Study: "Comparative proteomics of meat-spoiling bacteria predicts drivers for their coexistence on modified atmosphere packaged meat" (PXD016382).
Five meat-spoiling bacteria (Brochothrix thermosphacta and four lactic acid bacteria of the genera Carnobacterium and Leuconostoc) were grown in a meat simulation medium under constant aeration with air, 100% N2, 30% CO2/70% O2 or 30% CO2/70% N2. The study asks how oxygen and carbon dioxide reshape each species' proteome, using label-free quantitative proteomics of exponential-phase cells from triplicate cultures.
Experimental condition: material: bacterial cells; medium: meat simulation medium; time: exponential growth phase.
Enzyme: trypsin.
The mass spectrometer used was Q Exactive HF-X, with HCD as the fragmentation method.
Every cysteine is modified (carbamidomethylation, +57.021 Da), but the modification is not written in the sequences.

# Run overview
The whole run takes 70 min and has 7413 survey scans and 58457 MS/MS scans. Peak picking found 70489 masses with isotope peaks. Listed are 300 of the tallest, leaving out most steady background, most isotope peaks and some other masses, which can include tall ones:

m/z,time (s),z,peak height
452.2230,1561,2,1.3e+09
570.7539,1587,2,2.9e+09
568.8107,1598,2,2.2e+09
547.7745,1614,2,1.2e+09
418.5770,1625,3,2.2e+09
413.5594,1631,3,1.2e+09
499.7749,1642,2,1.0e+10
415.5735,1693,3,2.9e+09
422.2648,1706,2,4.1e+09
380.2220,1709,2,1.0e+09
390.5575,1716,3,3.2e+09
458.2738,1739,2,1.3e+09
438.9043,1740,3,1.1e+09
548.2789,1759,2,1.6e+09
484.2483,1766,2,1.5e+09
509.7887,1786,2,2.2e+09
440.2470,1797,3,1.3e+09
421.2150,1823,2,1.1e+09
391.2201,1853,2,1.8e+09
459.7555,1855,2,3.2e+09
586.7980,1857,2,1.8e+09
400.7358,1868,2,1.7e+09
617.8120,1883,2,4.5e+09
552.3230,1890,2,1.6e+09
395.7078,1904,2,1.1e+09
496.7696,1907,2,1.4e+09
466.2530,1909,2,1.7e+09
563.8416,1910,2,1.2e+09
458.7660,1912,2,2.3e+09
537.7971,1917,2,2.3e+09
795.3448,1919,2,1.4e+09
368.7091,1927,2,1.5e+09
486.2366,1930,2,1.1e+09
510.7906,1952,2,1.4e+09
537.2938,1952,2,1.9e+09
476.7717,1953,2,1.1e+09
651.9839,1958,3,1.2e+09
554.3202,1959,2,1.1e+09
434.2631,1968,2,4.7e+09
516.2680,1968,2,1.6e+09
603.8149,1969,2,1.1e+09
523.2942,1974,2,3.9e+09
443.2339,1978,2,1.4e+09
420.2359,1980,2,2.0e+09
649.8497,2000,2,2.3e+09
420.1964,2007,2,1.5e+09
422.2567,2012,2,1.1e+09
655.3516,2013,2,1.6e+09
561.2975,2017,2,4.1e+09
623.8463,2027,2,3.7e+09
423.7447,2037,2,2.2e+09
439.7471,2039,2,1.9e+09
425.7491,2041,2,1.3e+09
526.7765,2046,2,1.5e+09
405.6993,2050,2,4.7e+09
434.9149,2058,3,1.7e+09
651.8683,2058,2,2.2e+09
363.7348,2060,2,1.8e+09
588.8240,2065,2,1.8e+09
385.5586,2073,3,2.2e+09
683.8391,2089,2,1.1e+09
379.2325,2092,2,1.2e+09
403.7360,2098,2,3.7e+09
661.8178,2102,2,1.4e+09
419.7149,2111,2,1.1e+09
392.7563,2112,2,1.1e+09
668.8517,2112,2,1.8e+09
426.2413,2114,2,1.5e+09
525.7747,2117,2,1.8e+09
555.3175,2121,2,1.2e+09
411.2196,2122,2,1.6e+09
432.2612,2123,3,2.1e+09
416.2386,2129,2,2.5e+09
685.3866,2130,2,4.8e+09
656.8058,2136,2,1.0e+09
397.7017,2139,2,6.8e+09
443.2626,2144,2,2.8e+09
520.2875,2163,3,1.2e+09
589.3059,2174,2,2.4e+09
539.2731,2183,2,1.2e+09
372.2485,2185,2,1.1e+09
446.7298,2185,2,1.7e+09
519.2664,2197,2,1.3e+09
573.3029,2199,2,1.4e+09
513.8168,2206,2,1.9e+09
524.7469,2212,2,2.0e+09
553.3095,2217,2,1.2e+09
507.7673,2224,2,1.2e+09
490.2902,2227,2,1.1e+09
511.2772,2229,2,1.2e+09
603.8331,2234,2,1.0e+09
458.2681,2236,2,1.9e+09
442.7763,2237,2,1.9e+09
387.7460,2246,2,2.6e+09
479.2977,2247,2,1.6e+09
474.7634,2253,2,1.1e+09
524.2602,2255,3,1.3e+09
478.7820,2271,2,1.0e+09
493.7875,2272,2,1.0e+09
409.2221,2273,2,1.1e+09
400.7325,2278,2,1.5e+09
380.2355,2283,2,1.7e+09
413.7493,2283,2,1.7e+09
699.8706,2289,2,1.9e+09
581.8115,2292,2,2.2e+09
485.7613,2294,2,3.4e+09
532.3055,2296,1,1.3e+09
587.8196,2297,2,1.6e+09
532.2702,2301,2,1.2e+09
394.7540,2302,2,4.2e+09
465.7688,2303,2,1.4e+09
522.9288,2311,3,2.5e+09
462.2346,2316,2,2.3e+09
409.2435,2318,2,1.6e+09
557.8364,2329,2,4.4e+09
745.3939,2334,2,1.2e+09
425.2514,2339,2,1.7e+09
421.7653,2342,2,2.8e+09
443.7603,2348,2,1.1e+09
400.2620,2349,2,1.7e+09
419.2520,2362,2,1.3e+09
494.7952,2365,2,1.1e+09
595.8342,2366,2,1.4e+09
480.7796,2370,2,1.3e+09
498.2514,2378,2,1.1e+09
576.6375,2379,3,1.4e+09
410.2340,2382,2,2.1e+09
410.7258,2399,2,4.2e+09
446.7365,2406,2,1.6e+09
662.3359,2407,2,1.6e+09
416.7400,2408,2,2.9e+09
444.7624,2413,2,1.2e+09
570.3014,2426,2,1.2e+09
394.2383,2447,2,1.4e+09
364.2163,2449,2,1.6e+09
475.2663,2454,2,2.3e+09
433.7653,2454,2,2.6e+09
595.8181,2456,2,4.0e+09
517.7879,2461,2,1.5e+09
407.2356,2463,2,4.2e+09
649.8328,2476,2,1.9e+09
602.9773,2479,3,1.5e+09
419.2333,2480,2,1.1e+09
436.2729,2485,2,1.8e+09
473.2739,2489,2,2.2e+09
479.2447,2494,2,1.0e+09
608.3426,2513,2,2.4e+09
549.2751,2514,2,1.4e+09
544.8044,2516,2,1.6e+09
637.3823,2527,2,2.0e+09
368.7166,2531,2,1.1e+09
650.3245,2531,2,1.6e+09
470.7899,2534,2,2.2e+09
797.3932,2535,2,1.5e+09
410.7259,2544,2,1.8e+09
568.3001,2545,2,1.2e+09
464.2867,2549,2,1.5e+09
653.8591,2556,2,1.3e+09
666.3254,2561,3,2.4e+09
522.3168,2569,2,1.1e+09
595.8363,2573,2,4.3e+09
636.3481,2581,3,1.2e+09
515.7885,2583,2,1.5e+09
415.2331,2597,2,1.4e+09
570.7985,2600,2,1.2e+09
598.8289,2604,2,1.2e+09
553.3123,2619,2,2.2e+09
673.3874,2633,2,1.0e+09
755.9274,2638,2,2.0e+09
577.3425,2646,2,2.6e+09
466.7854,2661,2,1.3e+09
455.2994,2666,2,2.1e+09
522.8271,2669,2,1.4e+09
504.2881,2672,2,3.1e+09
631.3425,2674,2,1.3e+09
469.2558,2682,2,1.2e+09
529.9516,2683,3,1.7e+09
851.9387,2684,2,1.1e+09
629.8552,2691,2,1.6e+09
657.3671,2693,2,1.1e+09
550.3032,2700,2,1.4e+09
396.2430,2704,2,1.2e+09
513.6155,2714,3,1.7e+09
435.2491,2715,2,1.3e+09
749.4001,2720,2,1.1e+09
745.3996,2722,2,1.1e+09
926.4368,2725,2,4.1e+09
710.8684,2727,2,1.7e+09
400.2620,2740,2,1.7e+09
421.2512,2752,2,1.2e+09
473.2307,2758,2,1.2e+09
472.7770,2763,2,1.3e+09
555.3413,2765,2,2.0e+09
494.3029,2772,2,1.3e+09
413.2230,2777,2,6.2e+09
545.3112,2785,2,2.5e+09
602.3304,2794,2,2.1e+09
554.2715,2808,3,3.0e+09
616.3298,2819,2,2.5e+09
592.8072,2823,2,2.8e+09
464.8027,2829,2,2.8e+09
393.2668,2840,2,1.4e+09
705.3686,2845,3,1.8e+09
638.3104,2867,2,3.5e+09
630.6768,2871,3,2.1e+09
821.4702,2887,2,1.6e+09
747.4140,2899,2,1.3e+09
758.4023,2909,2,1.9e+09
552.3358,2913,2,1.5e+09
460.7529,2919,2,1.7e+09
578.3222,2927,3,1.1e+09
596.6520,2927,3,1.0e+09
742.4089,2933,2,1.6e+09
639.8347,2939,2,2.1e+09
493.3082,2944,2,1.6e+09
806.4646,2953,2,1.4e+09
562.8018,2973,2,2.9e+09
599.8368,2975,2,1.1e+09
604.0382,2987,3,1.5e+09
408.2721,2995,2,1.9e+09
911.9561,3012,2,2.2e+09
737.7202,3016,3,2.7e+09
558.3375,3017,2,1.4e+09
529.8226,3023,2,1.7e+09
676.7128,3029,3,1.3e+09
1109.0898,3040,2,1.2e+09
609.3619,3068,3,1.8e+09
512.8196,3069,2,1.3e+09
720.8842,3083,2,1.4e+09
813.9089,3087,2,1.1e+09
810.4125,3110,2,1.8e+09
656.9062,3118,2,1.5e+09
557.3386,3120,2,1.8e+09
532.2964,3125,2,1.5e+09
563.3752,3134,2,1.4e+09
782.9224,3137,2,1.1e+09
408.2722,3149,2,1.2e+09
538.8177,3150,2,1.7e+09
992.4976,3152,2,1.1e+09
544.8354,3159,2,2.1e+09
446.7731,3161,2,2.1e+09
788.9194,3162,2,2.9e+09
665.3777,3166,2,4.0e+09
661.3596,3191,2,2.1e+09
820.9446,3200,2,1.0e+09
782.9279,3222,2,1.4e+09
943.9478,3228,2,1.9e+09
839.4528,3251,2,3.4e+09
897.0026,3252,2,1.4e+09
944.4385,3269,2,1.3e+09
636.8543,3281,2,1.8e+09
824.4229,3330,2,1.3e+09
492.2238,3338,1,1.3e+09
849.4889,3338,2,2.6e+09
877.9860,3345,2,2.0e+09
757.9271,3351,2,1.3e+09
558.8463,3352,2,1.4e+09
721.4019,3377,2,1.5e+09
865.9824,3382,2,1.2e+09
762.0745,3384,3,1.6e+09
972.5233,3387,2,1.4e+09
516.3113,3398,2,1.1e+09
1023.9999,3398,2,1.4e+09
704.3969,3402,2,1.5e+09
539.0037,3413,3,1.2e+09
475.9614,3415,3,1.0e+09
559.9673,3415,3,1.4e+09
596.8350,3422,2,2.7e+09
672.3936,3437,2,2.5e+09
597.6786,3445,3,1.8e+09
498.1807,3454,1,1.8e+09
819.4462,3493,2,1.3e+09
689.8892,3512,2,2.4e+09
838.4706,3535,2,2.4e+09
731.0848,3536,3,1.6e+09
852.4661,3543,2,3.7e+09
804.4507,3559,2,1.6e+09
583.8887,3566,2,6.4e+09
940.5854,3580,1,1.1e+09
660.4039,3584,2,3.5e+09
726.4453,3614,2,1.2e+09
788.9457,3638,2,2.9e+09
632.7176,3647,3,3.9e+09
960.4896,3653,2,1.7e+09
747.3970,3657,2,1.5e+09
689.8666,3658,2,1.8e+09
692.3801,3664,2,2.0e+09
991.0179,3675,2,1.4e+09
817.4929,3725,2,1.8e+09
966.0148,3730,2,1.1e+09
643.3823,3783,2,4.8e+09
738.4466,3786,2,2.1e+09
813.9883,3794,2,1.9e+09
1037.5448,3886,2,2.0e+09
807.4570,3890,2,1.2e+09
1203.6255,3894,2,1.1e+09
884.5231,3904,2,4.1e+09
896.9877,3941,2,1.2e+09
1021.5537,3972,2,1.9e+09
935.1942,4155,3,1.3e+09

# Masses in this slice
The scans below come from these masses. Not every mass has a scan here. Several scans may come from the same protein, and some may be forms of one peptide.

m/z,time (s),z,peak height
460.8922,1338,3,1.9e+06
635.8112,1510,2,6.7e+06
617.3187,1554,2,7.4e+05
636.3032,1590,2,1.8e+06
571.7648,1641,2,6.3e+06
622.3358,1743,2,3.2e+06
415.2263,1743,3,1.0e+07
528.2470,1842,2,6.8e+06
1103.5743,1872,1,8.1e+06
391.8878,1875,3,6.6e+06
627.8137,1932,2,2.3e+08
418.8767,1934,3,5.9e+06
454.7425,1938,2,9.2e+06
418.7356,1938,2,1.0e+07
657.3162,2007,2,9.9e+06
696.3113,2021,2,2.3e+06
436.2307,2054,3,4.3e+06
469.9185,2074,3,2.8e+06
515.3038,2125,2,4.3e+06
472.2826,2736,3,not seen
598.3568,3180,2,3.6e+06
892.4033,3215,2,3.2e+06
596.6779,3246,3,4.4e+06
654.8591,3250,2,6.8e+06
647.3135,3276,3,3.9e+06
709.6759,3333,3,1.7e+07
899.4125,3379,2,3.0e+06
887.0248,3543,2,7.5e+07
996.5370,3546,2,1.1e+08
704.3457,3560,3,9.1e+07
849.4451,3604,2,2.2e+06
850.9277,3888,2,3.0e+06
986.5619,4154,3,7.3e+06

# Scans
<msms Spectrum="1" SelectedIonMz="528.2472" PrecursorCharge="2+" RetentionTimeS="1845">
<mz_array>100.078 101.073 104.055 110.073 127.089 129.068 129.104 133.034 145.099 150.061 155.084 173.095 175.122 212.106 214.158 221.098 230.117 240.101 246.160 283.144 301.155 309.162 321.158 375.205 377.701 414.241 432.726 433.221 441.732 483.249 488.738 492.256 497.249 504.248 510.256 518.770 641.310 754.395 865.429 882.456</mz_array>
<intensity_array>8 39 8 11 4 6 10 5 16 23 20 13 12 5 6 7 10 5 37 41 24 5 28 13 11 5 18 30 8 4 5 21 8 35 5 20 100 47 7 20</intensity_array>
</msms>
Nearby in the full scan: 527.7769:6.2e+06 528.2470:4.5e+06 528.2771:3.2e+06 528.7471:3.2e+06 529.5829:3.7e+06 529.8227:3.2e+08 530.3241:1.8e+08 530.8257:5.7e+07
Best match: KVNQM[Oxidation]MSAM
Assignment confidence: 30%
Competing matches: KVNQMM[Oxidation]SAM (confidence 15%)
The fragments leave the site open.
Assigned peaks, assuming the first:
M immonium	104.055
y1	150.061
y2	221.098
b5^2+	309.162

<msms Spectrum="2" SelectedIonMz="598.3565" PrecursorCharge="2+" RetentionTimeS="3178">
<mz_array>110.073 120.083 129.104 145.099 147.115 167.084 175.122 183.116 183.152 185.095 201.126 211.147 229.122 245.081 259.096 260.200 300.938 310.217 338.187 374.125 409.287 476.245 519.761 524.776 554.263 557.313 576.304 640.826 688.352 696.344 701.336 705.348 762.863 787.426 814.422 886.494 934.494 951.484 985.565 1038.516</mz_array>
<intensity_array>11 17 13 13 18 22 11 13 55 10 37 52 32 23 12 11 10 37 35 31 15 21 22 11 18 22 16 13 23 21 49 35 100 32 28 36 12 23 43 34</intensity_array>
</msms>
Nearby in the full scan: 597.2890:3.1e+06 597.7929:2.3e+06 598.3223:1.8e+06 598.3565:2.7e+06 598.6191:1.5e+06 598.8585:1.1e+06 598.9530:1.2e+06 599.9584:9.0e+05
Best match: PIVVVMPEVGR
Assignment confidence: 99%
Assigned peaks:
y1	175.122
a2	183.152
b2	211.147
b3	310.217
b4	409.287
y5	557.313
y6	688.352
y7	787.426
y8	886.494
y9	985.565

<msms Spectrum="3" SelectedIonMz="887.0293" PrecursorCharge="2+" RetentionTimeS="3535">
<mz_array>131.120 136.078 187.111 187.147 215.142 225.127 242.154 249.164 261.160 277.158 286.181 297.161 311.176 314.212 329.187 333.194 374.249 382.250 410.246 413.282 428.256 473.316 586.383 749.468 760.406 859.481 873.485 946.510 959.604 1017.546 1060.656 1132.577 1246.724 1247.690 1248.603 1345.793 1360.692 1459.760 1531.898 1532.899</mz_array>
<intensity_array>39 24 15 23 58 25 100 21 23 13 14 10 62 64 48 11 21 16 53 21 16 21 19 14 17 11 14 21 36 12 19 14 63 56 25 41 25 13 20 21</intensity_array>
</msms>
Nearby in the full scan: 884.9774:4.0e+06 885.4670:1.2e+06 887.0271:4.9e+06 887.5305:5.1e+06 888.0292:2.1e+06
Best match: LQSVVGETPIYLVINK
Assignment confidence: 99%
Assigned peaks:
Y immonium	136.078
internal SV	187.111
b2-NH3	225.127
b2	242.154
internal IY-CO	249.164
y2	261.160
internal IY	277.158
internal SVV	286.181
b3-H2O	311.176
b3	329.187
y3	374.249
b4-H2O	410.246
b4	428.256
y4	473.316
y6	749.468
y8	959.604
y9	1060.656
y11	1246.724
y12	1345.793
y14	1531.898
y14 isotope	1532.899
Probable second peptide in the scan: TLVVIDDASVNAEISAR [z=2] - b2 215.142, b3 314.212, y3 333.194, b4 413.282, y7 760.406, y8 859.481, y9 946.510, y10 1017.546, y11 1132.577, y13 1360.692, y14 1459.760

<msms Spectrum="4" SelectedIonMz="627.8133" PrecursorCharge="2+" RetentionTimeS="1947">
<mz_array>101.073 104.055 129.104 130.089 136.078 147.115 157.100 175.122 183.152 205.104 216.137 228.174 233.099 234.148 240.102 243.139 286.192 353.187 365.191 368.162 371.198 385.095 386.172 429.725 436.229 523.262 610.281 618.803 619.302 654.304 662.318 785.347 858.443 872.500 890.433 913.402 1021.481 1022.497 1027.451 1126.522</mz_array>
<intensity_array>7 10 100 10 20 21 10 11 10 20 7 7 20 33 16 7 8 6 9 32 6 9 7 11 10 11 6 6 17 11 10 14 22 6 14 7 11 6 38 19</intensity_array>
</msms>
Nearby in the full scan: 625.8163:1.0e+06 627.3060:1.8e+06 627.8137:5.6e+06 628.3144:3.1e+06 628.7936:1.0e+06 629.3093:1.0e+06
Best match: KVNQMMSAMSK
Assignment confidence: 99%
Assigned peaks:
Q immonium	101.073
M immonium	104.055
y1-H2O	129.104
y1-NH3	130.089
y1	147.115
y2-H2O	216.137
b2	228.174
y2	234.148
y3	365.191
y4	436.229
y5	523.262
precursor-H2O^2+	618.803
precursor-NH3^2+	619.302
y6	654.304
y7	785.347
b8	890.433
y8	913.402
b9	1021.481
y9	1027.451
y10	1126.522

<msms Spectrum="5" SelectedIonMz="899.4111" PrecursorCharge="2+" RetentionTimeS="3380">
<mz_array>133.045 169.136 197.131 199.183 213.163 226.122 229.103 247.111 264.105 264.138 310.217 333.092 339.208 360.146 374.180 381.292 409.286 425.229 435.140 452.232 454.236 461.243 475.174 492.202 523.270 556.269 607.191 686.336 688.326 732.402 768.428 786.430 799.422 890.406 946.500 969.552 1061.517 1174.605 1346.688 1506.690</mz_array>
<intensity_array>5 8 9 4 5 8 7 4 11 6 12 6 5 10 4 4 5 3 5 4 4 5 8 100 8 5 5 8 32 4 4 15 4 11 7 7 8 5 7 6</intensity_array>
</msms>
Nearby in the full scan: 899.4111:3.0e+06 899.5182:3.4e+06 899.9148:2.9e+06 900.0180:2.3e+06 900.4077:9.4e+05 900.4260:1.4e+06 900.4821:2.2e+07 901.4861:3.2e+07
Best match: QYCGDLDFLYAYNR
Assignment confidence: 99%
Assigned peaks:
C(cam) immonium	133.045
a2	264.138
b3-NH3	435.140
y3	452.232
y4	523.270
b5-NH3	607.191
y5	686.336
y6	799.422
precursor-H2O^2+	890.406
y7	946.500
y8	1061.517
y9	1174.605
y12	1506.690

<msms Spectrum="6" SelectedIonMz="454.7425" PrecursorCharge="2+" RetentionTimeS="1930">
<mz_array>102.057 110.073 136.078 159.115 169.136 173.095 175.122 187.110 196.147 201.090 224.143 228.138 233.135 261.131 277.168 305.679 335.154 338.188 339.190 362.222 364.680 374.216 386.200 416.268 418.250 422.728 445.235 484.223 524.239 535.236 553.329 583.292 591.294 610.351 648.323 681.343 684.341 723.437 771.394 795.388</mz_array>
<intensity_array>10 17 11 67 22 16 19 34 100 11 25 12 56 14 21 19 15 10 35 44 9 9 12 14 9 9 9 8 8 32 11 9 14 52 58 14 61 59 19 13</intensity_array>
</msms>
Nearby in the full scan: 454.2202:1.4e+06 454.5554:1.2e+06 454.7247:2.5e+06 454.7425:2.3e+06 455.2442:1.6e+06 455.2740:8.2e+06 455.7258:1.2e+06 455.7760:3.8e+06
Best match: LNFYSHK
Assignment confidence: 90%
Assigned peaks:
H immonium	110.073
Y immonium	136.078
b2	228.138
y5	681.343
y6	795.388

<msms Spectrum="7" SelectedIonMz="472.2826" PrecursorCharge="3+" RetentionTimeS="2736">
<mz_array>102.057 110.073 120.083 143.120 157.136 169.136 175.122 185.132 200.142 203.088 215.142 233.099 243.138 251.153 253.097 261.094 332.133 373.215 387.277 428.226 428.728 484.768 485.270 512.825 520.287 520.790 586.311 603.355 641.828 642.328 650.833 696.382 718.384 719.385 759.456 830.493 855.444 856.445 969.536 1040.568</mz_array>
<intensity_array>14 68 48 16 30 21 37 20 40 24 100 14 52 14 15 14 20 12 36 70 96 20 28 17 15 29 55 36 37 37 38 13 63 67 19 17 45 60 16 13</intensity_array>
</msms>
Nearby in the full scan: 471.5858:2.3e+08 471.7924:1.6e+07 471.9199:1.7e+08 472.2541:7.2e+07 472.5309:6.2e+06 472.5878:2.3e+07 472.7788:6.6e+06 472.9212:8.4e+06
Best match: SGFVAIIGRPNVGK
Assignment confidence: 60%
Assigned peaks:
F immonium	120.083
y10^2+	512.825

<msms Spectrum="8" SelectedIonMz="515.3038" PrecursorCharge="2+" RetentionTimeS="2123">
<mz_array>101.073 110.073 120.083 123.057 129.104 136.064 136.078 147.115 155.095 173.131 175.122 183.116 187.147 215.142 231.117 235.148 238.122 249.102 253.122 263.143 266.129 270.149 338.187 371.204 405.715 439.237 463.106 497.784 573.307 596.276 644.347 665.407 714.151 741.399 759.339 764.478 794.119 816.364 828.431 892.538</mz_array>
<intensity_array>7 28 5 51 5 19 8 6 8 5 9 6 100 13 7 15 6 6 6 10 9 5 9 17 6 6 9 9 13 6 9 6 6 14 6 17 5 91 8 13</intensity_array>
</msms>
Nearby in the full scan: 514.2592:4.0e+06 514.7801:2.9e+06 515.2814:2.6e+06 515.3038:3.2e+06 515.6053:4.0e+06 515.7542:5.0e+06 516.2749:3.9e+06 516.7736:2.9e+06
Best match: HQVYILTR
Assignment confidence: 99%
Assigned peaks:
Q immonium	101.073
H immonium	110.073
Y immonium	136.078
y1	175.122
b2-NH3	249.102
b2	266.129
y5	665.407
y6	764.478
y7	892.538

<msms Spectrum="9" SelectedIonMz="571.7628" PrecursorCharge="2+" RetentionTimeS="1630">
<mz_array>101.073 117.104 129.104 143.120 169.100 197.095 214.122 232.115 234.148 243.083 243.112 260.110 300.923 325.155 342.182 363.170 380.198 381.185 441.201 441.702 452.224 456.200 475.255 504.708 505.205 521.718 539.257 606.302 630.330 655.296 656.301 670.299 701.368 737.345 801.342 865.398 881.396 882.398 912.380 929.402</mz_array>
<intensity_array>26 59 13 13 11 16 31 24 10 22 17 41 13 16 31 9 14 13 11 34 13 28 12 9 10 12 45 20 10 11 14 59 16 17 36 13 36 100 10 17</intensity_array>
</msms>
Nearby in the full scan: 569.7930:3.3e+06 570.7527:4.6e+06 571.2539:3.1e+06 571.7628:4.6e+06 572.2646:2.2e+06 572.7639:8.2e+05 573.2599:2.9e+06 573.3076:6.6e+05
Best match: VNQMMSAM[Oxidation]SK
Assignment confidence: 99%
Assigned peaks:
Q immonium	101.073
y1-H2O	129.104
b2-NH3	197.095
b2	214.122
y2	234.148
b3-NH3	325.155
b3	342.182
y3	381.185
y4	452.224
b4-NH3	456.200
y5-CH4SO	475.255
y5	539.257
y6-CH4SO	606.302
y6	670.299
y7-CH4SO	737.345
y7	801.342
y8-CH4SO	865.398
y8-NH3	912.380
y8	929.402

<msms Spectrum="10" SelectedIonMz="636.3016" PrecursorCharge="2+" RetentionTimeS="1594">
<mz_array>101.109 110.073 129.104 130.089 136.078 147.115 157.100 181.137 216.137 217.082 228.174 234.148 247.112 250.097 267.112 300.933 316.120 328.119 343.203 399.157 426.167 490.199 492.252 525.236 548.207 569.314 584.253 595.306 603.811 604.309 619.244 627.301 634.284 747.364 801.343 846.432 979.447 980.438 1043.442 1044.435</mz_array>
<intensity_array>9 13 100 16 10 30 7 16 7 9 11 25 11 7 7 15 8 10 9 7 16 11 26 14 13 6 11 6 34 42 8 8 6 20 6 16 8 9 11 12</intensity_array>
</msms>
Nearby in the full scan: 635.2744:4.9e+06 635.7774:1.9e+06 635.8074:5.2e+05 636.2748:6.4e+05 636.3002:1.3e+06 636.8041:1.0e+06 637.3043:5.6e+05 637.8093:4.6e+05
Best match: KVN[Deamidated]QM[Oxidation]MSAMSK
Assignment confidence: 45%
Competing matches: KVN[Deamidated]QMM[Oxidation]SAMSK (confidence 35%); KVN[Deamidated]QMMSAM[Oxidation]SK (confidence 15%)
The fragments leave the site open.
Assigned peaks, assuming the first:
a1	101.109
y1-H2O	129.104
y1-NH3	130.089
y1	147.115
y2-H2O	216.137
b2	228.174
y2	234.148
b3	343.203
precursor-H2O^2+	627.301
y7	801.343
y9-CH4SO	980.438
y9	1044.435

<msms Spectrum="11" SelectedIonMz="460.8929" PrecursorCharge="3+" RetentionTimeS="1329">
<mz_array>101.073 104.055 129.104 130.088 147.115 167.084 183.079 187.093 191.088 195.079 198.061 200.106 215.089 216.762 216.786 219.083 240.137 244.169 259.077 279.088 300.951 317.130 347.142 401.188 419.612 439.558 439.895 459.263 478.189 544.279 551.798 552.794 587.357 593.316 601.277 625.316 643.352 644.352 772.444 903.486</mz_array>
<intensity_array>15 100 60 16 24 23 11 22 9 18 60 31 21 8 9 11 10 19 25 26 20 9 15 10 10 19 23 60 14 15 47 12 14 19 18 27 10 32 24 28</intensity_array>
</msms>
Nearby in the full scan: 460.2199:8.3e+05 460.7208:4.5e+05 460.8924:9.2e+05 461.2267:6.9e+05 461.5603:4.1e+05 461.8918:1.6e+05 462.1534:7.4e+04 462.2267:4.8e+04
Best match: MM[Oxidation]AQMGQKPSQK
Assignment confidence: 90%
Competing matches: M[Oxidation]MAQMGQKPSQK (confidence 10%)
The fragments leave the site open.
Assigned peaks, assuming the first:
Q immonium	101.073
M immonium	104.055
y1-H2O	129.104
y1-NH3	130.088
y1	147.115
b2-CH4SO	215.089
b2	279.088
internal M[Oxidation]AQ	347.142
precursor-CH4SO^3+	439.558
precursor-CH4SO^3+ isotope	439.895
y4	459.263
b4	478.189
y10^2+	551.798
y5	587.357
y11-CH4SO^2+	593.316
y11^2+	625.316
y7	772.444
y8	903.486

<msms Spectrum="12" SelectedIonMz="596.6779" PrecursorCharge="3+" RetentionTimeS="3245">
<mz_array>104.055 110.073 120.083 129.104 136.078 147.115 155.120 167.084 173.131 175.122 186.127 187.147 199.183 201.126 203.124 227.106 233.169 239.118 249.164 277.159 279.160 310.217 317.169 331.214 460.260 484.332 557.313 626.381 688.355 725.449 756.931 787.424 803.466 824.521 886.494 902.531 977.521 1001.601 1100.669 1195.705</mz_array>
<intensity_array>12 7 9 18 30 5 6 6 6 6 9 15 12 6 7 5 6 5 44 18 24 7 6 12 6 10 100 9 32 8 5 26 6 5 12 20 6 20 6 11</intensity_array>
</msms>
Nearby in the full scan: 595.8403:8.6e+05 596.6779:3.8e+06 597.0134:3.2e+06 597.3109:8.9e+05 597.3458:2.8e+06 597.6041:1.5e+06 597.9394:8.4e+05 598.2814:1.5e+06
Compared with scan 2, this peptide measures about 592.31 Da heavier. The peaks in common include that scan's y1, y5, y6, y7 and y8. Shifted by that mass: scan 2's b2 to 803.466 (b7 here), b3 to 902.531 (b8 here), b4 to 1001.601 (b9 here).
Best match: YIMGKPIVVVMPEVGR
Assignment confidence: 99%
Assigned peaks:
M immonium	104.055
Y immonium	136.078
y1	175.122
internal GK	186.127
internal PE	227.106
a2	249.164
b2	277.159
y5^2+	279.160
internal PIV	310.217
internal MGK	317.169
y3	331.214
y4	460.260
y5	557.313
y6	688.355
y7	787.424
b7	803.466
y8	886.494
b8	902.531
b9	1001.601
b10	1100.669
y11	1195.705

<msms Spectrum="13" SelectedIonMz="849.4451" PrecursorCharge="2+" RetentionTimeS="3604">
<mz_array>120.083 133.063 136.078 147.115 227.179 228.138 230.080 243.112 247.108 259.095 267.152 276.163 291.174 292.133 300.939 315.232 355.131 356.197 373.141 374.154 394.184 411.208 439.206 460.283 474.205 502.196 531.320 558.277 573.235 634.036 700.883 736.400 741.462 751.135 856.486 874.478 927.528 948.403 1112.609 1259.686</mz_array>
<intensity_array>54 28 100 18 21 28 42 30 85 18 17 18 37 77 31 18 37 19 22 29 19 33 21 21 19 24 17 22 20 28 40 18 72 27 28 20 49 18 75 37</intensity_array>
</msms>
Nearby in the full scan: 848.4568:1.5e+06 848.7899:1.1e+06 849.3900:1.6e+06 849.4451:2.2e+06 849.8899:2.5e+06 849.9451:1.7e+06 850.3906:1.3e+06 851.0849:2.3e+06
Best match: AGYFFGQADPLAAIEK
Assignment confidence: 99%
Assigned peaks:
F immonium	120.083
Y immonium	136.078
y1	147.115
y2	276.163
b3	292.133
a4	411.208
b4	439.206
y4	460.283
y5	531.320
y7	741.462
y8	856.486
y9	927.528
y11	1112.609
y12	1259.686

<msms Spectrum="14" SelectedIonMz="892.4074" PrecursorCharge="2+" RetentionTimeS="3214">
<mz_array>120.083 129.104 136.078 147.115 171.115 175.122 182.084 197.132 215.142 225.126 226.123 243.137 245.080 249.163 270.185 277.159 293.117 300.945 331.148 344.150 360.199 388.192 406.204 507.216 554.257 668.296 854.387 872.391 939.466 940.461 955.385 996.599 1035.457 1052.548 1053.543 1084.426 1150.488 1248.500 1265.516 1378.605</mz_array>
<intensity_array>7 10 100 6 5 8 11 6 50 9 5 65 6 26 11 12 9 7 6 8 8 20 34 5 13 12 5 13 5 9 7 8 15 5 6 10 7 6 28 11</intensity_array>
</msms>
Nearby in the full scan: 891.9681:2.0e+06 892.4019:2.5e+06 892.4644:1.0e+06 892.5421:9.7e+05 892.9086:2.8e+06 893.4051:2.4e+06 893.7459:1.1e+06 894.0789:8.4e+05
Best match: ELYLN[Deamidated]DYGFNKDEY
Assignment confidence: 99%
Assigned peaks:
F immonium	120.083
Y immonium	136.078
y1	182.084
a2	215.142
b2-H2O	225.126
b2	243.137
internal DE	245.080
internal LY-CO	249.163
internal LY	277.159
y2-H2O	293.117
internal LN[Deamidated]D	344.150
b3-H2O	388.192
b3	406.204
internal YLN[Deamidated]D	507.216
y4	554.257
y5	668.296
y7-H2O	854.387
y7	872.391
y8	1035.457
y9	1150.488
y10-NH3	1248.500
y10	1265.516
y11	1378.605

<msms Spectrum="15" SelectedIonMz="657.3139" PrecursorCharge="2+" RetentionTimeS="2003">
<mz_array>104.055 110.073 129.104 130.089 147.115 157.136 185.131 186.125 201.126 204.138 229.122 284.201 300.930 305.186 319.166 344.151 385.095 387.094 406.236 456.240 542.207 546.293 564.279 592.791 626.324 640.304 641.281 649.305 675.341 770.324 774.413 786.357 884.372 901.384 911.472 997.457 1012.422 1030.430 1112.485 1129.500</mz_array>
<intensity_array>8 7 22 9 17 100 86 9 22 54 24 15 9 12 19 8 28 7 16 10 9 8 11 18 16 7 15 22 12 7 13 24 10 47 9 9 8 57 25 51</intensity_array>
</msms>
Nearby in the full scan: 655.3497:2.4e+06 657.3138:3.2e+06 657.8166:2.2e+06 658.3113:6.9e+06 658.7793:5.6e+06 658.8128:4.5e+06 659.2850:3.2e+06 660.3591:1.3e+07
Best match: AIVEDCGYTSAK
Assignment confidence: 99%
Assigned peaks:
y1-H2O	129.104
y1-NH3	130.089
y1	147.115
a2	157.136
b2	185.131
y2-NH3	201.126
internal VE	229.122
b3	284.201
y3	305.186
internal VED	344.151
y4	406.236
y6	626.324
y7	786.357
y8	901.384
y9-H2O	1012.422
y9	1030.430
y10	1129.500

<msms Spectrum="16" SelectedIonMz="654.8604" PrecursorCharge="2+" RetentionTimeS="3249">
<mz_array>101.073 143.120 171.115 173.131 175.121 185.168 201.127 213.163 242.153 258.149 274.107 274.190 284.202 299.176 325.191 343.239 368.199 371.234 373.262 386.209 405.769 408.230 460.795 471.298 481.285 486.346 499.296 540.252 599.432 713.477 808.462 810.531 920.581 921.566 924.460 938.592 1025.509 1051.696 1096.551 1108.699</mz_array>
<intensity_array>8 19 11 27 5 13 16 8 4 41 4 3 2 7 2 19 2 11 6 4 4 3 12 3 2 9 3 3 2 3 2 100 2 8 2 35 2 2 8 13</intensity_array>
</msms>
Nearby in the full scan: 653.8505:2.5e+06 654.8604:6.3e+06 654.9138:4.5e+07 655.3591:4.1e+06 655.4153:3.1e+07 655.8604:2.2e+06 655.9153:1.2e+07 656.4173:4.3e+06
Best match: IVATAEALFMDK
Assignment confidence: 90%
Assigned peaks:
a2	185.168
b2	213.163
b3	284.202
y4	540.252
y8	924.460
y9	1025.509
y10	1096.551
Probable second peptide in the scan: SLGIQPNILVVR [z=2] - y1 175.121, b2 201.127, b3 258.149, y2 274.190, b4 371.234, y3 373.262, y4 486.346, b5 499.296, y5 599.432, y6 713.477, y7 810.531, y8 938.592, y10 1108.699

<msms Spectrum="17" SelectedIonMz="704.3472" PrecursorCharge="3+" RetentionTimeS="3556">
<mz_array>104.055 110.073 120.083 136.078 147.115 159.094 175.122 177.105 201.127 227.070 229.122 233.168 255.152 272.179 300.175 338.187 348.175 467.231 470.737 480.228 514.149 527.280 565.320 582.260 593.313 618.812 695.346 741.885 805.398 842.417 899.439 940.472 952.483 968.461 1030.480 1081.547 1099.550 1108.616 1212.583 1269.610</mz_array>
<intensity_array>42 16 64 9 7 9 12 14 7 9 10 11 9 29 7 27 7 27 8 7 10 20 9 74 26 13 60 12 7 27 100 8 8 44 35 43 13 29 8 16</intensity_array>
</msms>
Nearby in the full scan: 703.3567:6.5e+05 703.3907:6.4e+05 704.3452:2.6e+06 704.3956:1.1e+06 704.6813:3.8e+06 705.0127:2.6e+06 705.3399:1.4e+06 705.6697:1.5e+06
Best match: IDQVHPDYLMGFIDEYR
Assignment confidence: 99%
Assigned peaks:
M immonium	104.055
H immonium	110.073
F immonium	120.083
Y immonium	136.078
y1	175.122
a2	201.127
b2	229.122
y2	338.187
y5^2+	348.175
y3	467.231
internal DQVH	480.228
a5	565.320
y4	582.260
b5	593.313
y5	695.346
b7	805.398
y6	842.417
y7	899.439
b8	968.461
y8	1030.480
b9	1081.547
b10	1212.583
b11	1269.610

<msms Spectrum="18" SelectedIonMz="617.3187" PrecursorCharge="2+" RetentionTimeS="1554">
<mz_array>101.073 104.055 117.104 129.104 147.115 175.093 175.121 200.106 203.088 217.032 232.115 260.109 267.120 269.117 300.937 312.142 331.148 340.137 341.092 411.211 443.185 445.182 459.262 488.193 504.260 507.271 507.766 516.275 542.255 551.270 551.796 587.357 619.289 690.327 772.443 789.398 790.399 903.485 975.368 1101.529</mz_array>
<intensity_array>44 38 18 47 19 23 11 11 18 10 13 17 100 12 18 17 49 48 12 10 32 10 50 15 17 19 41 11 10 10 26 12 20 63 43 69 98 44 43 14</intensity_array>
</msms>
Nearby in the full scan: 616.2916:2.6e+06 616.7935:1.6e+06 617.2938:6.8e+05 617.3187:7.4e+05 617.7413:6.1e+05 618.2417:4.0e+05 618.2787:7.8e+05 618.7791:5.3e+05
Against scan 11, this peptide measures about 147.03 Da lighter. The peaks in common include scan 11's y1, y4, y5, y7, y8 and y10^2+. Shifted by that mass: that scan's b4 to 331.148 (b3 here).
Best match: MAQMGQKPSQK
Assignment confidence: 99%
Assigned peaks:
Q immonium	101.073
M immonium	104.055
y1-H2O	129.104
y1	147.115
a2	175.093
b2	203.088
b3	331.148
y4	459.262
y9-H2O^2+	507.271
y9-NH3^2+	507.766
y9^2+	516.275
y10^2+	551.796
y5	587.357
y7	772.443
y8	903.485

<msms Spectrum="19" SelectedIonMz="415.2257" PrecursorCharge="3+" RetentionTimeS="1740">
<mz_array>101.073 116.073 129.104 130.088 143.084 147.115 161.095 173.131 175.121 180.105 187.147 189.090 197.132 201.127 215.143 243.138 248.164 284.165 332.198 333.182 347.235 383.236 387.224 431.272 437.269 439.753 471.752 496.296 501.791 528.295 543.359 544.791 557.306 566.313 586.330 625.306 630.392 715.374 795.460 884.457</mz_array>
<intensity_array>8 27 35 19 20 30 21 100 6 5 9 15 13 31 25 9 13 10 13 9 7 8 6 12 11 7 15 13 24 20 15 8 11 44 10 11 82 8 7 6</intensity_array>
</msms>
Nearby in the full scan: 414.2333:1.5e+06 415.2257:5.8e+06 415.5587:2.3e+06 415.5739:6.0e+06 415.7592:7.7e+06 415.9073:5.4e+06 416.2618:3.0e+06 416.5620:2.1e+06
Best match: STLM[Oxidation]NHIVGQK
Assignment confidence: 99%
Assigned peaks:
Q immonium	101.073
y1-H2O	129.104
y1-NH3	130.088
y1	147.115
a2	161.095
b2	189.090
b3-H2O	284.165
y3	332.198
y4	431.272
y8-CH4SO^2+	439.753
y8^2+	471.752
y9-CH4SO^2+	496.296
y9^2+	528.295
y7	795.460

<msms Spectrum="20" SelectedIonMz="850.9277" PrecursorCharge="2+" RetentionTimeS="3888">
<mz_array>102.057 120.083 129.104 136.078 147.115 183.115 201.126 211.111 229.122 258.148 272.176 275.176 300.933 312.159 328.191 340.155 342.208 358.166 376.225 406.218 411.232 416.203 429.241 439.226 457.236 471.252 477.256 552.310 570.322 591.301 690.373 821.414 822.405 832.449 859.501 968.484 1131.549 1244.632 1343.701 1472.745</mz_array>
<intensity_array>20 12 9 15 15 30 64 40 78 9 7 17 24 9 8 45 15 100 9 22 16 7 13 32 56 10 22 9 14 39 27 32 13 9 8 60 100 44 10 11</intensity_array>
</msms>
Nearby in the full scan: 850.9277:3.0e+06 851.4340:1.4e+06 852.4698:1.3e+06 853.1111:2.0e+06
Best match: EVEVIYFMVNAMQK
Assignment confidence: 90%
Assigned peaks:
a1	102.057
F immonium	120.083
y1-H2O	129.104
Y immonium	136.078
y1	147.115
a2	201.126
b2-H2O	211.111
b2	229.122
y2-NH3	258.148
y2	275.176
internal VEV	328.191
b3-H2O	340.155
internal EVI	342.208
b3	358.166
y3	406.218
internal MVNA	416.203
a4	429.241
b4-H2O	439.226
b4	457.236
y4	477.256
b5-H2O	552.310
b5	570.322
y5	591.301
y6	690.373
y7	821.414
y8	968.484
y9	1131.549
y10	1244.632
y11	1343.701
y12	1472.745

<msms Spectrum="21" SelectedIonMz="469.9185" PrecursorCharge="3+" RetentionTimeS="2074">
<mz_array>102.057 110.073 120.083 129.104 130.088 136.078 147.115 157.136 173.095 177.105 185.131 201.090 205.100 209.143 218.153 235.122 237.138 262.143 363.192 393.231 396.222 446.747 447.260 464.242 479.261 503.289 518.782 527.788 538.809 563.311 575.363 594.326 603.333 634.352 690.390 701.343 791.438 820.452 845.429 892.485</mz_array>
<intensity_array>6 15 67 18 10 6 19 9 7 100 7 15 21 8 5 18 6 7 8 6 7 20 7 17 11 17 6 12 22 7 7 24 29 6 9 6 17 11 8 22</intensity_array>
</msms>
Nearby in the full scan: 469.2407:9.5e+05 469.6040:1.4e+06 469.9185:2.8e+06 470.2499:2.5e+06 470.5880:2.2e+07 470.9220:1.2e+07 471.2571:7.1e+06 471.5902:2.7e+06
Best match: [Glu->pyro-Glu]-EEIPHSVAVTTDK
Assignment confidence: 70%
Assigned peaks:
E immonium	102.057
H immonium	110.073
y1-H2O	129.104
y1-NH3	130.088
y1	147.115
y3-H2O^2+	173.095
y2	262.143
y3	363.192
y4	464.242
y9^2+	479.261
y10-H2O^2+	518.782
y10^2+	527.788
y5	563.311
y6	634.352
y8	820.452
b8	845.429

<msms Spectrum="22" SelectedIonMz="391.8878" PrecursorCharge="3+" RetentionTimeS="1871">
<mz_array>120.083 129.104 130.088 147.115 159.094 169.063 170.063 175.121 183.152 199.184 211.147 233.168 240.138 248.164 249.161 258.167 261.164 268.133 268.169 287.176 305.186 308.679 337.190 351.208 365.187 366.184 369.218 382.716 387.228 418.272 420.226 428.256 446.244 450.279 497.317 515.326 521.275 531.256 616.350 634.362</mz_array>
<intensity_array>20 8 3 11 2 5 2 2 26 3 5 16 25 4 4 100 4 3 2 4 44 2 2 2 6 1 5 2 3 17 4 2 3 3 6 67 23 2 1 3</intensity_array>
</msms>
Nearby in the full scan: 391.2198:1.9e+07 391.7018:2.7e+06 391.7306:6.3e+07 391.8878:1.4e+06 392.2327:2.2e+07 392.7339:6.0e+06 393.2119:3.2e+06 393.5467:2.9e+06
Best match: [Gln->pyro-Glu]-QGSMLKQIGTK
Assignment confidence: 75%
Assigned peaks:
y1-H2O	129.104
y1-NH3	130.088
y1	147.115
b2	169.063
y2	248.164
y3-H2O	287.176
y3	305.186
y4	418.272

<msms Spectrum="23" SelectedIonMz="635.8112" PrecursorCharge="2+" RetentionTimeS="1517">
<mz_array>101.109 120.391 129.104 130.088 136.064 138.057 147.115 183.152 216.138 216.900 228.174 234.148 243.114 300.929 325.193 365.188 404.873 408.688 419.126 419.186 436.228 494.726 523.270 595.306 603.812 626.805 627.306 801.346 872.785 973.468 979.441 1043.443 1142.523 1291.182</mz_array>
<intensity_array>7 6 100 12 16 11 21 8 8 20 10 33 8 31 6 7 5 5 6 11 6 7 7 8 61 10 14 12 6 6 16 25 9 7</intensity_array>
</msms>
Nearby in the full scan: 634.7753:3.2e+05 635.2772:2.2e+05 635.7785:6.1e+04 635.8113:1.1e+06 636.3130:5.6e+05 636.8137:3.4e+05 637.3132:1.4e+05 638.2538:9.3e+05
Best match: KVNQMM[Oxidation]SAMSK
Assignment confidence: 50%
Competing matches: KVNQM[Oxidation]MSAMSK (confidence 50%)
The fragments leave the site open.
Assigned peaks, assuming the first:
a1	101.109
y1-H2O	129.104
y1-NH3	130.088
y1	147.115
y2-H2O	216.138
b2	228.174
y2	234.148
b3-NH3	325.193
y3	365.188
y4	436.228
y5	523.270
precursor-CH4SO^2+	603.812
precursor-H2O^2+	626.805
precursor-NH3^2+	627.306
y7	801.346
y9	1043.443
y10	1142.523

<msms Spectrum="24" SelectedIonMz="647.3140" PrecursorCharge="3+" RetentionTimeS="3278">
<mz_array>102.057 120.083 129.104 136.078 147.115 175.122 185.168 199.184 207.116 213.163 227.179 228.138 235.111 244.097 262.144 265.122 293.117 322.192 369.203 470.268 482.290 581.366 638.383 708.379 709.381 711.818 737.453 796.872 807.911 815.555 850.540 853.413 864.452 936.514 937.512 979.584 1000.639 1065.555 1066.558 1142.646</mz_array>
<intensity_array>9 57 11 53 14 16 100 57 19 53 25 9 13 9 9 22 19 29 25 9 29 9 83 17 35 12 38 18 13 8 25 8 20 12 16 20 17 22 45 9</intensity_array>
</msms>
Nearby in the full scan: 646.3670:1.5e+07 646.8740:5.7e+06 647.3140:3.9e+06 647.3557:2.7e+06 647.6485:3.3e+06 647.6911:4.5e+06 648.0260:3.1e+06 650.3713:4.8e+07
Best match: FSLGIGENHTWSYWDK
Assignment confidence: 90%
Assigned peaks:
E immonium	102.057
F immonium	120.083
y1-H2O	129.104
Y immonium	136.078
y1	147.115
a2	207.116
internal GIG	228.138
b2	235.111
y2	262.144
y11^2+	711.818
y13^2+	796.872
y14^2+	853.413
Probable second peptide in the scan: LVLNDENYELVGVLGHR [z=3] - y1 175.122, b2 213.163, y3 369.203, y4 482.290, y6 638.383, y7 737.453, y8 850.540, y9 979.584, y10 1142.646

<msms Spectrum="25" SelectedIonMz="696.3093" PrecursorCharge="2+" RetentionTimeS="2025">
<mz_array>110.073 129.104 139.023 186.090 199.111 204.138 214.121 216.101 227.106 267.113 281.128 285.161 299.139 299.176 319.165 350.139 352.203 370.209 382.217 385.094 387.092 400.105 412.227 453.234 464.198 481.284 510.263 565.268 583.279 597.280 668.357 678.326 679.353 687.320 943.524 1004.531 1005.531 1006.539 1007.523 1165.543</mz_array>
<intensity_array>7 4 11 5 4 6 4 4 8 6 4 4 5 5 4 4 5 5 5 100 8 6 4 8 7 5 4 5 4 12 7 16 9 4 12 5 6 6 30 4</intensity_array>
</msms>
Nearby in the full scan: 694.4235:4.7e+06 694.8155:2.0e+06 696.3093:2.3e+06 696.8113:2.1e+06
Best match: unassigned

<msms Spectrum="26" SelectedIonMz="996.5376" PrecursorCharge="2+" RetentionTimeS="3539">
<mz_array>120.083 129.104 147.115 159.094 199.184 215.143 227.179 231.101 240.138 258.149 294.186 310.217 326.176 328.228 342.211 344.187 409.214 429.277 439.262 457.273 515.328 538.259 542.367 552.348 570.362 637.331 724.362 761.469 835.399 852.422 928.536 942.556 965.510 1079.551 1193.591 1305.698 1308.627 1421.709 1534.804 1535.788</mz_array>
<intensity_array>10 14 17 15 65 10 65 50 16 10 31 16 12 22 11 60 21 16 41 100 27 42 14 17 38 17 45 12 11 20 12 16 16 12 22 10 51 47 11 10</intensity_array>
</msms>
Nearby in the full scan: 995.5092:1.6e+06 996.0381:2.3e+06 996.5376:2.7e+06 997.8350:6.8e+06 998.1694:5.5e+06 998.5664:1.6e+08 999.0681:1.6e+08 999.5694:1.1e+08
Best match: unidentified

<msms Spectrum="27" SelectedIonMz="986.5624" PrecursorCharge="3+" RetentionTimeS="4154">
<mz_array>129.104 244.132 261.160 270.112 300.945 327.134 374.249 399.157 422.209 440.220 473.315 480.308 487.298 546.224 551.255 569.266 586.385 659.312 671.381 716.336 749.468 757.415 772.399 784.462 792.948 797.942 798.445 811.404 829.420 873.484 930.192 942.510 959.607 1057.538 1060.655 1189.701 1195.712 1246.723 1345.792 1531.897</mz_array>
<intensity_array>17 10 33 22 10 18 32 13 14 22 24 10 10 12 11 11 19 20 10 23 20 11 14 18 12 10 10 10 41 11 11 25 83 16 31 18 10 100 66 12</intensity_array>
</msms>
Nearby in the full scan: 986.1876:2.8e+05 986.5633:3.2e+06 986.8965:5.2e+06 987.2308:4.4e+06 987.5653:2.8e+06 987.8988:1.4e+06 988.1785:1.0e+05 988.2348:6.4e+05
Relative to scan 3, the neutral mass is about 1184.62 Da heavier. Recurring here: scan 3's y3, y4, y6, y8, y9, y11, y12 and y14.
Best match: LGPGDEFIIDKLQSVVGETPIYLVINK
Assignment confidence: 99%
Assigned peaks:
y1-H2O	129.104
y2-NH3	244.132
y2	261.160
internal PGD	270.112
internal GPGD	327.134
y3	374.249
internal PGDE	399.157
b5-H2O	422.209
b5	440.220
y4	473.315
y8^2+	480.308
internal PIYL	487.298
internal PGDEF	546.224
b6-H2O	551.255
b6	569.266
internal PGDEFI	659.312
b7	716.336
y6	749.468
b14^2+	757.415
b15-H2O^2+	797.942
b15-H2O^2+ isotope	798.445
b8-H2O	811.404
b8	829.420
b9	942.510
y8	959.607
b10	1057.538
y9	1060.655
y10	1189.701
y11	1246.723
y12	1345.792
y14	1531.897

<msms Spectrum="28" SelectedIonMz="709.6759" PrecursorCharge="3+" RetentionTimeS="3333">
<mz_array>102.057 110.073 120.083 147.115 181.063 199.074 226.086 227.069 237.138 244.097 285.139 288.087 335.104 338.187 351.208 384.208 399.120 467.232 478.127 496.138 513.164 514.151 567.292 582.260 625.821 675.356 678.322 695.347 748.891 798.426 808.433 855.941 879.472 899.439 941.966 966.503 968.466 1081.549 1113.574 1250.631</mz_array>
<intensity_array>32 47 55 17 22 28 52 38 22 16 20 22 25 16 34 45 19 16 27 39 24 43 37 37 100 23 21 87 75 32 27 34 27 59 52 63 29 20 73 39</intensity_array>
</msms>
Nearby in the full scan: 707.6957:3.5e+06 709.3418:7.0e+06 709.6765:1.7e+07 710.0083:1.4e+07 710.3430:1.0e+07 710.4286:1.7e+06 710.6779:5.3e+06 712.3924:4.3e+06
Against scan 17, the neutral mass is about 15.99 Da heavier. Shared peaks include that scan's b8, b9, y2, y3, y4, y5 and y7.
Best match: IDQVHPDYLM[Oxidation]GFIDEYR
Assignment confidence: 90%
Assigned peaks:
E immonium	102.057
H immonium	110.073
F immonium	120.083
y2	338.187
y3	467.232
y4	582.260
y5-NH3	678.322
y5	695.347
y7	899.439
b8	968.466
b9	1081.549
Probable second peptide in the scan: ENGDDVFVHFSAIQSEGFK [z=3] - y1 147.115, b2 244.097, y3 351.208, y7 808.433, y8 879.472, y9 966.503, y10 1113.574, y11 1250.631

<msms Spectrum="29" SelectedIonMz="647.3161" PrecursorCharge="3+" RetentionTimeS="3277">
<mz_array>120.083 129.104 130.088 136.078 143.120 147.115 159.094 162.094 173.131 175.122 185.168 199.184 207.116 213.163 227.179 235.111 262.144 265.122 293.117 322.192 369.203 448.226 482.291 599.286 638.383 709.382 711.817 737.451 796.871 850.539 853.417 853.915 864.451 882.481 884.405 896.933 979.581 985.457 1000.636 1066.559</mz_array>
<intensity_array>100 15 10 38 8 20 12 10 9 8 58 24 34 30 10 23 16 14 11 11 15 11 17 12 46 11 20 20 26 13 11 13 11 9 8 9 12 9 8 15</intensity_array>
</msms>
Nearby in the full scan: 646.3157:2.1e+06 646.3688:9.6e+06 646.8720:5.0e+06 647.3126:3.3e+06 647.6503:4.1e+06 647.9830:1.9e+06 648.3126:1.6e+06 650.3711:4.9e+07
Same precursor as scan 24 and at about the same time. Recurring here: scan 24's b2, y1, y2, y11^2+, y13^2+ and y14^2+.
Best match: FSLGIGENHTWSYWDK
Assignment confidence: 99%
Assigned peaks:
F immonium	120.083
y1-H2O	129.104
y1-NH3	130.088
Y immonium	136.078
y1	147.115
W immonium	159.094
a2	207.116
b2	235.111
y2	262.144
y3	448.226
y11^2+	711.817
y13^2+	796.871
y14^2+	853.417
y14^2+ isotope	853.915
y6	884.405
y15^2+	896.933
y7	985.457
Probable second peptide in the scan: LVLNDENYELVGVLGHR [z=3] - y1 175.122, b2 213.163, y3 369.203, y4 482.291, y6 638.383, y7 737.451, y8 850.539, y9 979.581

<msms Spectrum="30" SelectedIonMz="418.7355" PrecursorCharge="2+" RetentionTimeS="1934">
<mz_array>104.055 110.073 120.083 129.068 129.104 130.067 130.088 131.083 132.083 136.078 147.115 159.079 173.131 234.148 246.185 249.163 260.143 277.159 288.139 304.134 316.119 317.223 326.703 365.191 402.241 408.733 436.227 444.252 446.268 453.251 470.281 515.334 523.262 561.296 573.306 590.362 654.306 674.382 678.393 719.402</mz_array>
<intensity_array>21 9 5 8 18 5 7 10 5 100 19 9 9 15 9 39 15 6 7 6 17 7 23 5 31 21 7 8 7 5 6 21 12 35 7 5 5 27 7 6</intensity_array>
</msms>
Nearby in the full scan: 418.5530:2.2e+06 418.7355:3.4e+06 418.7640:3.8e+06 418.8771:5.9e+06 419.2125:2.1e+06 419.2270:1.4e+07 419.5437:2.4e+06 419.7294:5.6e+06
Best match: ASYLPASK
Assignment confidence: 95%
Assigned peaks:
y1-H2O	129.104
y1-NH3	130.088
a2	131.083
Y immonium	136.078
y1	147.115
b2	159.079
y2	234.148
y5-H2O^2+	249.163
b3-H2O	304.134
y4	402.241
y6	678.393
Probable second peptide in the scan: KVNQMMSAMSK [z=3] - y3 365.191, y4 436.227, b4 470.281, y5 523.262, y6 654.306

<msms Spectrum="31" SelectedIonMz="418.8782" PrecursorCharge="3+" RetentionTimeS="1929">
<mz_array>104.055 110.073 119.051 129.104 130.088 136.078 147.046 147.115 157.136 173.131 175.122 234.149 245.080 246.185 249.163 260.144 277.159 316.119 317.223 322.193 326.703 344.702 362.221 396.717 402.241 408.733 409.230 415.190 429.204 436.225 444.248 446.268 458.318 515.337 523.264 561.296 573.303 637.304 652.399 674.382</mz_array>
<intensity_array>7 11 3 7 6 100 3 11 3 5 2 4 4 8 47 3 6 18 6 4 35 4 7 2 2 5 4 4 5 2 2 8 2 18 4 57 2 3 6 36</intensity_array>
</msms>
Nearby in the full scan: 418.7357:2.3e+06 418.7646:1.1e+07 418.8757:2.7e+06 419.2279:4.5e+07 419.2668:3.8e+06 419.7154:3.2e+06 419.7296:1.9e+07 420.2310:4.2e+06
Same neutral mass as scan 4, at another charge and at about the same time. Shared peaks include scan 4's y1, y2, y4 and y5.
Best match: KVNQMMSAMSK
Assignment confidence: 90%
Assigned peaks:
M immonium	104.055
y1-NH3	130.088
y1	147.115
y2	234.149
y4	436.225
y5	523.264

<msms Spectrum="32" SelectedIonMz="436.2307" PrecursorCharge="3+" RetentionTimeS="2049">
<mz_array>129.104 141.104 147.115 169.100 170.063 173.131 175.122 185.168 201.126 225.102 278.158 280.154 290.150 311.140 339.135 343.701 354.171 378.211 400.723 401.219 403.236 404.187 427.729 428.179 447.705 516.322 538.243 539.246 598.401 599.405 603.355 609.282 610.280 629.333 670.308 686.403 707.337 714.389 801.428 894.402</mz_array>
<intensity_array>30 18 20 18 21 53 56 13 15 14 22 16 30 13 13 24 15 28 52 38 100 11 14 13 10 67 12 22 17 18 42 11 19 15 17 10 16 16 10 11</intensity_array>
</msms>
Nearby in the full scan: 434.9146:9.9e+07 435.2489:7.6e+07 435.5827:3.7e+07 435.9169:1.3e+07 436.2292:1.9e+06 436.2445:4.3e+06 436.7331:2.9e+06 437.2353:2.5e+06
Best match: TVVISHGYMGSR
Assignment confidence: 90%
Assigned peaks:
a2	173.131
y1	175.122
b2	201.126
y7^2+	404.187
y8^2+	447.705
y6	670.308
y8	894.402

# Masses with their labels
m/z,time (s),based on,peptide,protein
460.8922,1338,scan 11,MM[Oxidation]AQMGQKPSQK (site uncertain),UPF0154 protein CNY62_12735 (A0A1D2KTL0)
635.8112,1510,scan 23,KVNQMM[Oxidation]SAMSK (site uncertain),UPF0154 protein CNY62_12735 (A0A1D2KTL0)
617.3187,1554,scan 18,MAQMGQKPSQK,UPF0154 protein CNY62_12735 (A0A1D2KTL0)
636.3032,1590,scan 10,KVN[Deamidated]QM[Oxidation]MSAMSK (site uncertain),UPF0154 protein CNY62_12735 (A0A1D2KTL0)
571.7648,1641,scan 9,VNQMMSAM[Oxidation]SK,UPF0154 protein CNY62_12735 (A0A1D2KTL0)
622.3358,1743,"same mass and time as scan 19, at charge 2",STLM[Oxidation]NHIVGQK,era
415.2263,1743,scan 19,STLM[Oxidation]NHIVGQK,era
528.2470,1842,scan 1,KVNQM[Oxidation]MSAM (only a guess),"UPF0154 protein CNY62_12735 (A0A1D2KTL0), if the peptide is right"
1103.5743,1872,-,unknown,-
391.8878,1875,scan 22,[Gln->pyro-Glu]-QGSMLKQIGTK (uncertain),"era, if the peptide is right"
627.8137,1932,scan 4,KVNQMMSAMSK,UPF0154 protein CNY62_12735 (A0A1D2KTL0)
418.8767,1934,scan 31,KVNQMMSAMSK,UPF0154 protein CNY62_12735 (A0A1D2KTL0)
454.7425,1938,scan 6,LNFYSHK,Esterase (A0A1D2LPE5)
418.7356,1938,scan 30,ASYLPASK,Alpha/beta hydrolase (A0A1D2LPD7)
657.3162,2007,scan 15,AIVEDCGYTSAK,Alpha/beta hydrolase (A0A1D2LPD7)
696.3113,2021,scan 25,unknown,-
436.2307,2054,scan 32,TVVISHGYMGSR,Alpha/beta hydrolase (A0A1D2LPD7)
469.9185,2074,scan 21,[Glu->pyro-Glu]-EEIPHSVAVTTDK (uncertain),"era, if the peptide is right"
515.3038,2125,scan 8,HQVYILTR,Putative nucleotide- or NAD- binding protein (Epimerase family protein YfhF) (A0A2X0QIS7)
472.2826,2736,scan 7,SGFVAIIGRPNVGK (uncertain),"era, if the peptide is right"
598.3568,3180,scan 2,PIVVVMPEVGR,Esterase (A0A1D2LPE5)
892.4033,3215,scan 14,ELYLN[Deamidated]DYGFNKDEY,era
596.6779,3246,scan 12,YIMGKPIVVVMPEVGR,Esterase (A0A1D2LPE5)
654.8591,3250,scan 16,IVATAEALFMDK,Putative TetR family transcriptional regulator (A0A1D2LHV7)
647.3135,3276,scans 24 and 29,FSLGIGENHTWSYWDK,Esterase (A0A1D2LPE5)
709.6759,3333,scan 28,IDQVHPDYLM[Oxidation]GFIDEYR,era
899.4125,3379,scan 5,QYCGDLDFLYAYNR,Esterase (A0A1D2LPE5)
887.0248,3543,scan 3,LQSVVGETPIYLVINK,era
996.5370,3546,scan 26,unknown,-
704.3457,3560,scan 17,IDQVHPDYLMGFIDEYR,era
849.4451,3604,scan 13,AGYFFGQADPLAAIEK,Alpha/beta hydrolase (A0A1D2LPD7)
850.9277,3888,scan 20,EVEVIYFMVNAMQK,era
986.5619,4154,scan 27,LGPGDEFIIDKLQSVVGETPIYLVINK,era

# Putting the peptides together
- Scans 2, 5, 6, 12, 24 and 29: 5 peptides of Esterase (CNY62_02910, A0A1D2LPE5). These scans cover residues 6-12, 57-72, 193-206 and 221-236 of its 247 residues.
- Scans 3, 14, 17, 19, 20, 27 and 28: 6 peptides of GTPase Era (era, A0A2X0PX26). These scans cover residues 22-32, 87-144 and 291-304 of its 304 residues. Scans 7, 21 and 22 may belong here too.
- Scans 4, 9, 10, 11, 18, 23 and 31: 4 peptides of UPF0154 protein CNY62_12735 (CNY62_12735, A0A1D2KTL0). These scans cover residues 47-69 of its 86 residues. Scan 1 may belong here too.
- Scans 13, 15, 30 and 32: 4 peptides of Alpha/beta hydrolase (CNY62_04730, A0A1D2LPD7). These scans cover residues 80-87, 92-103, 189-200 and 230-245 of its 311 residues.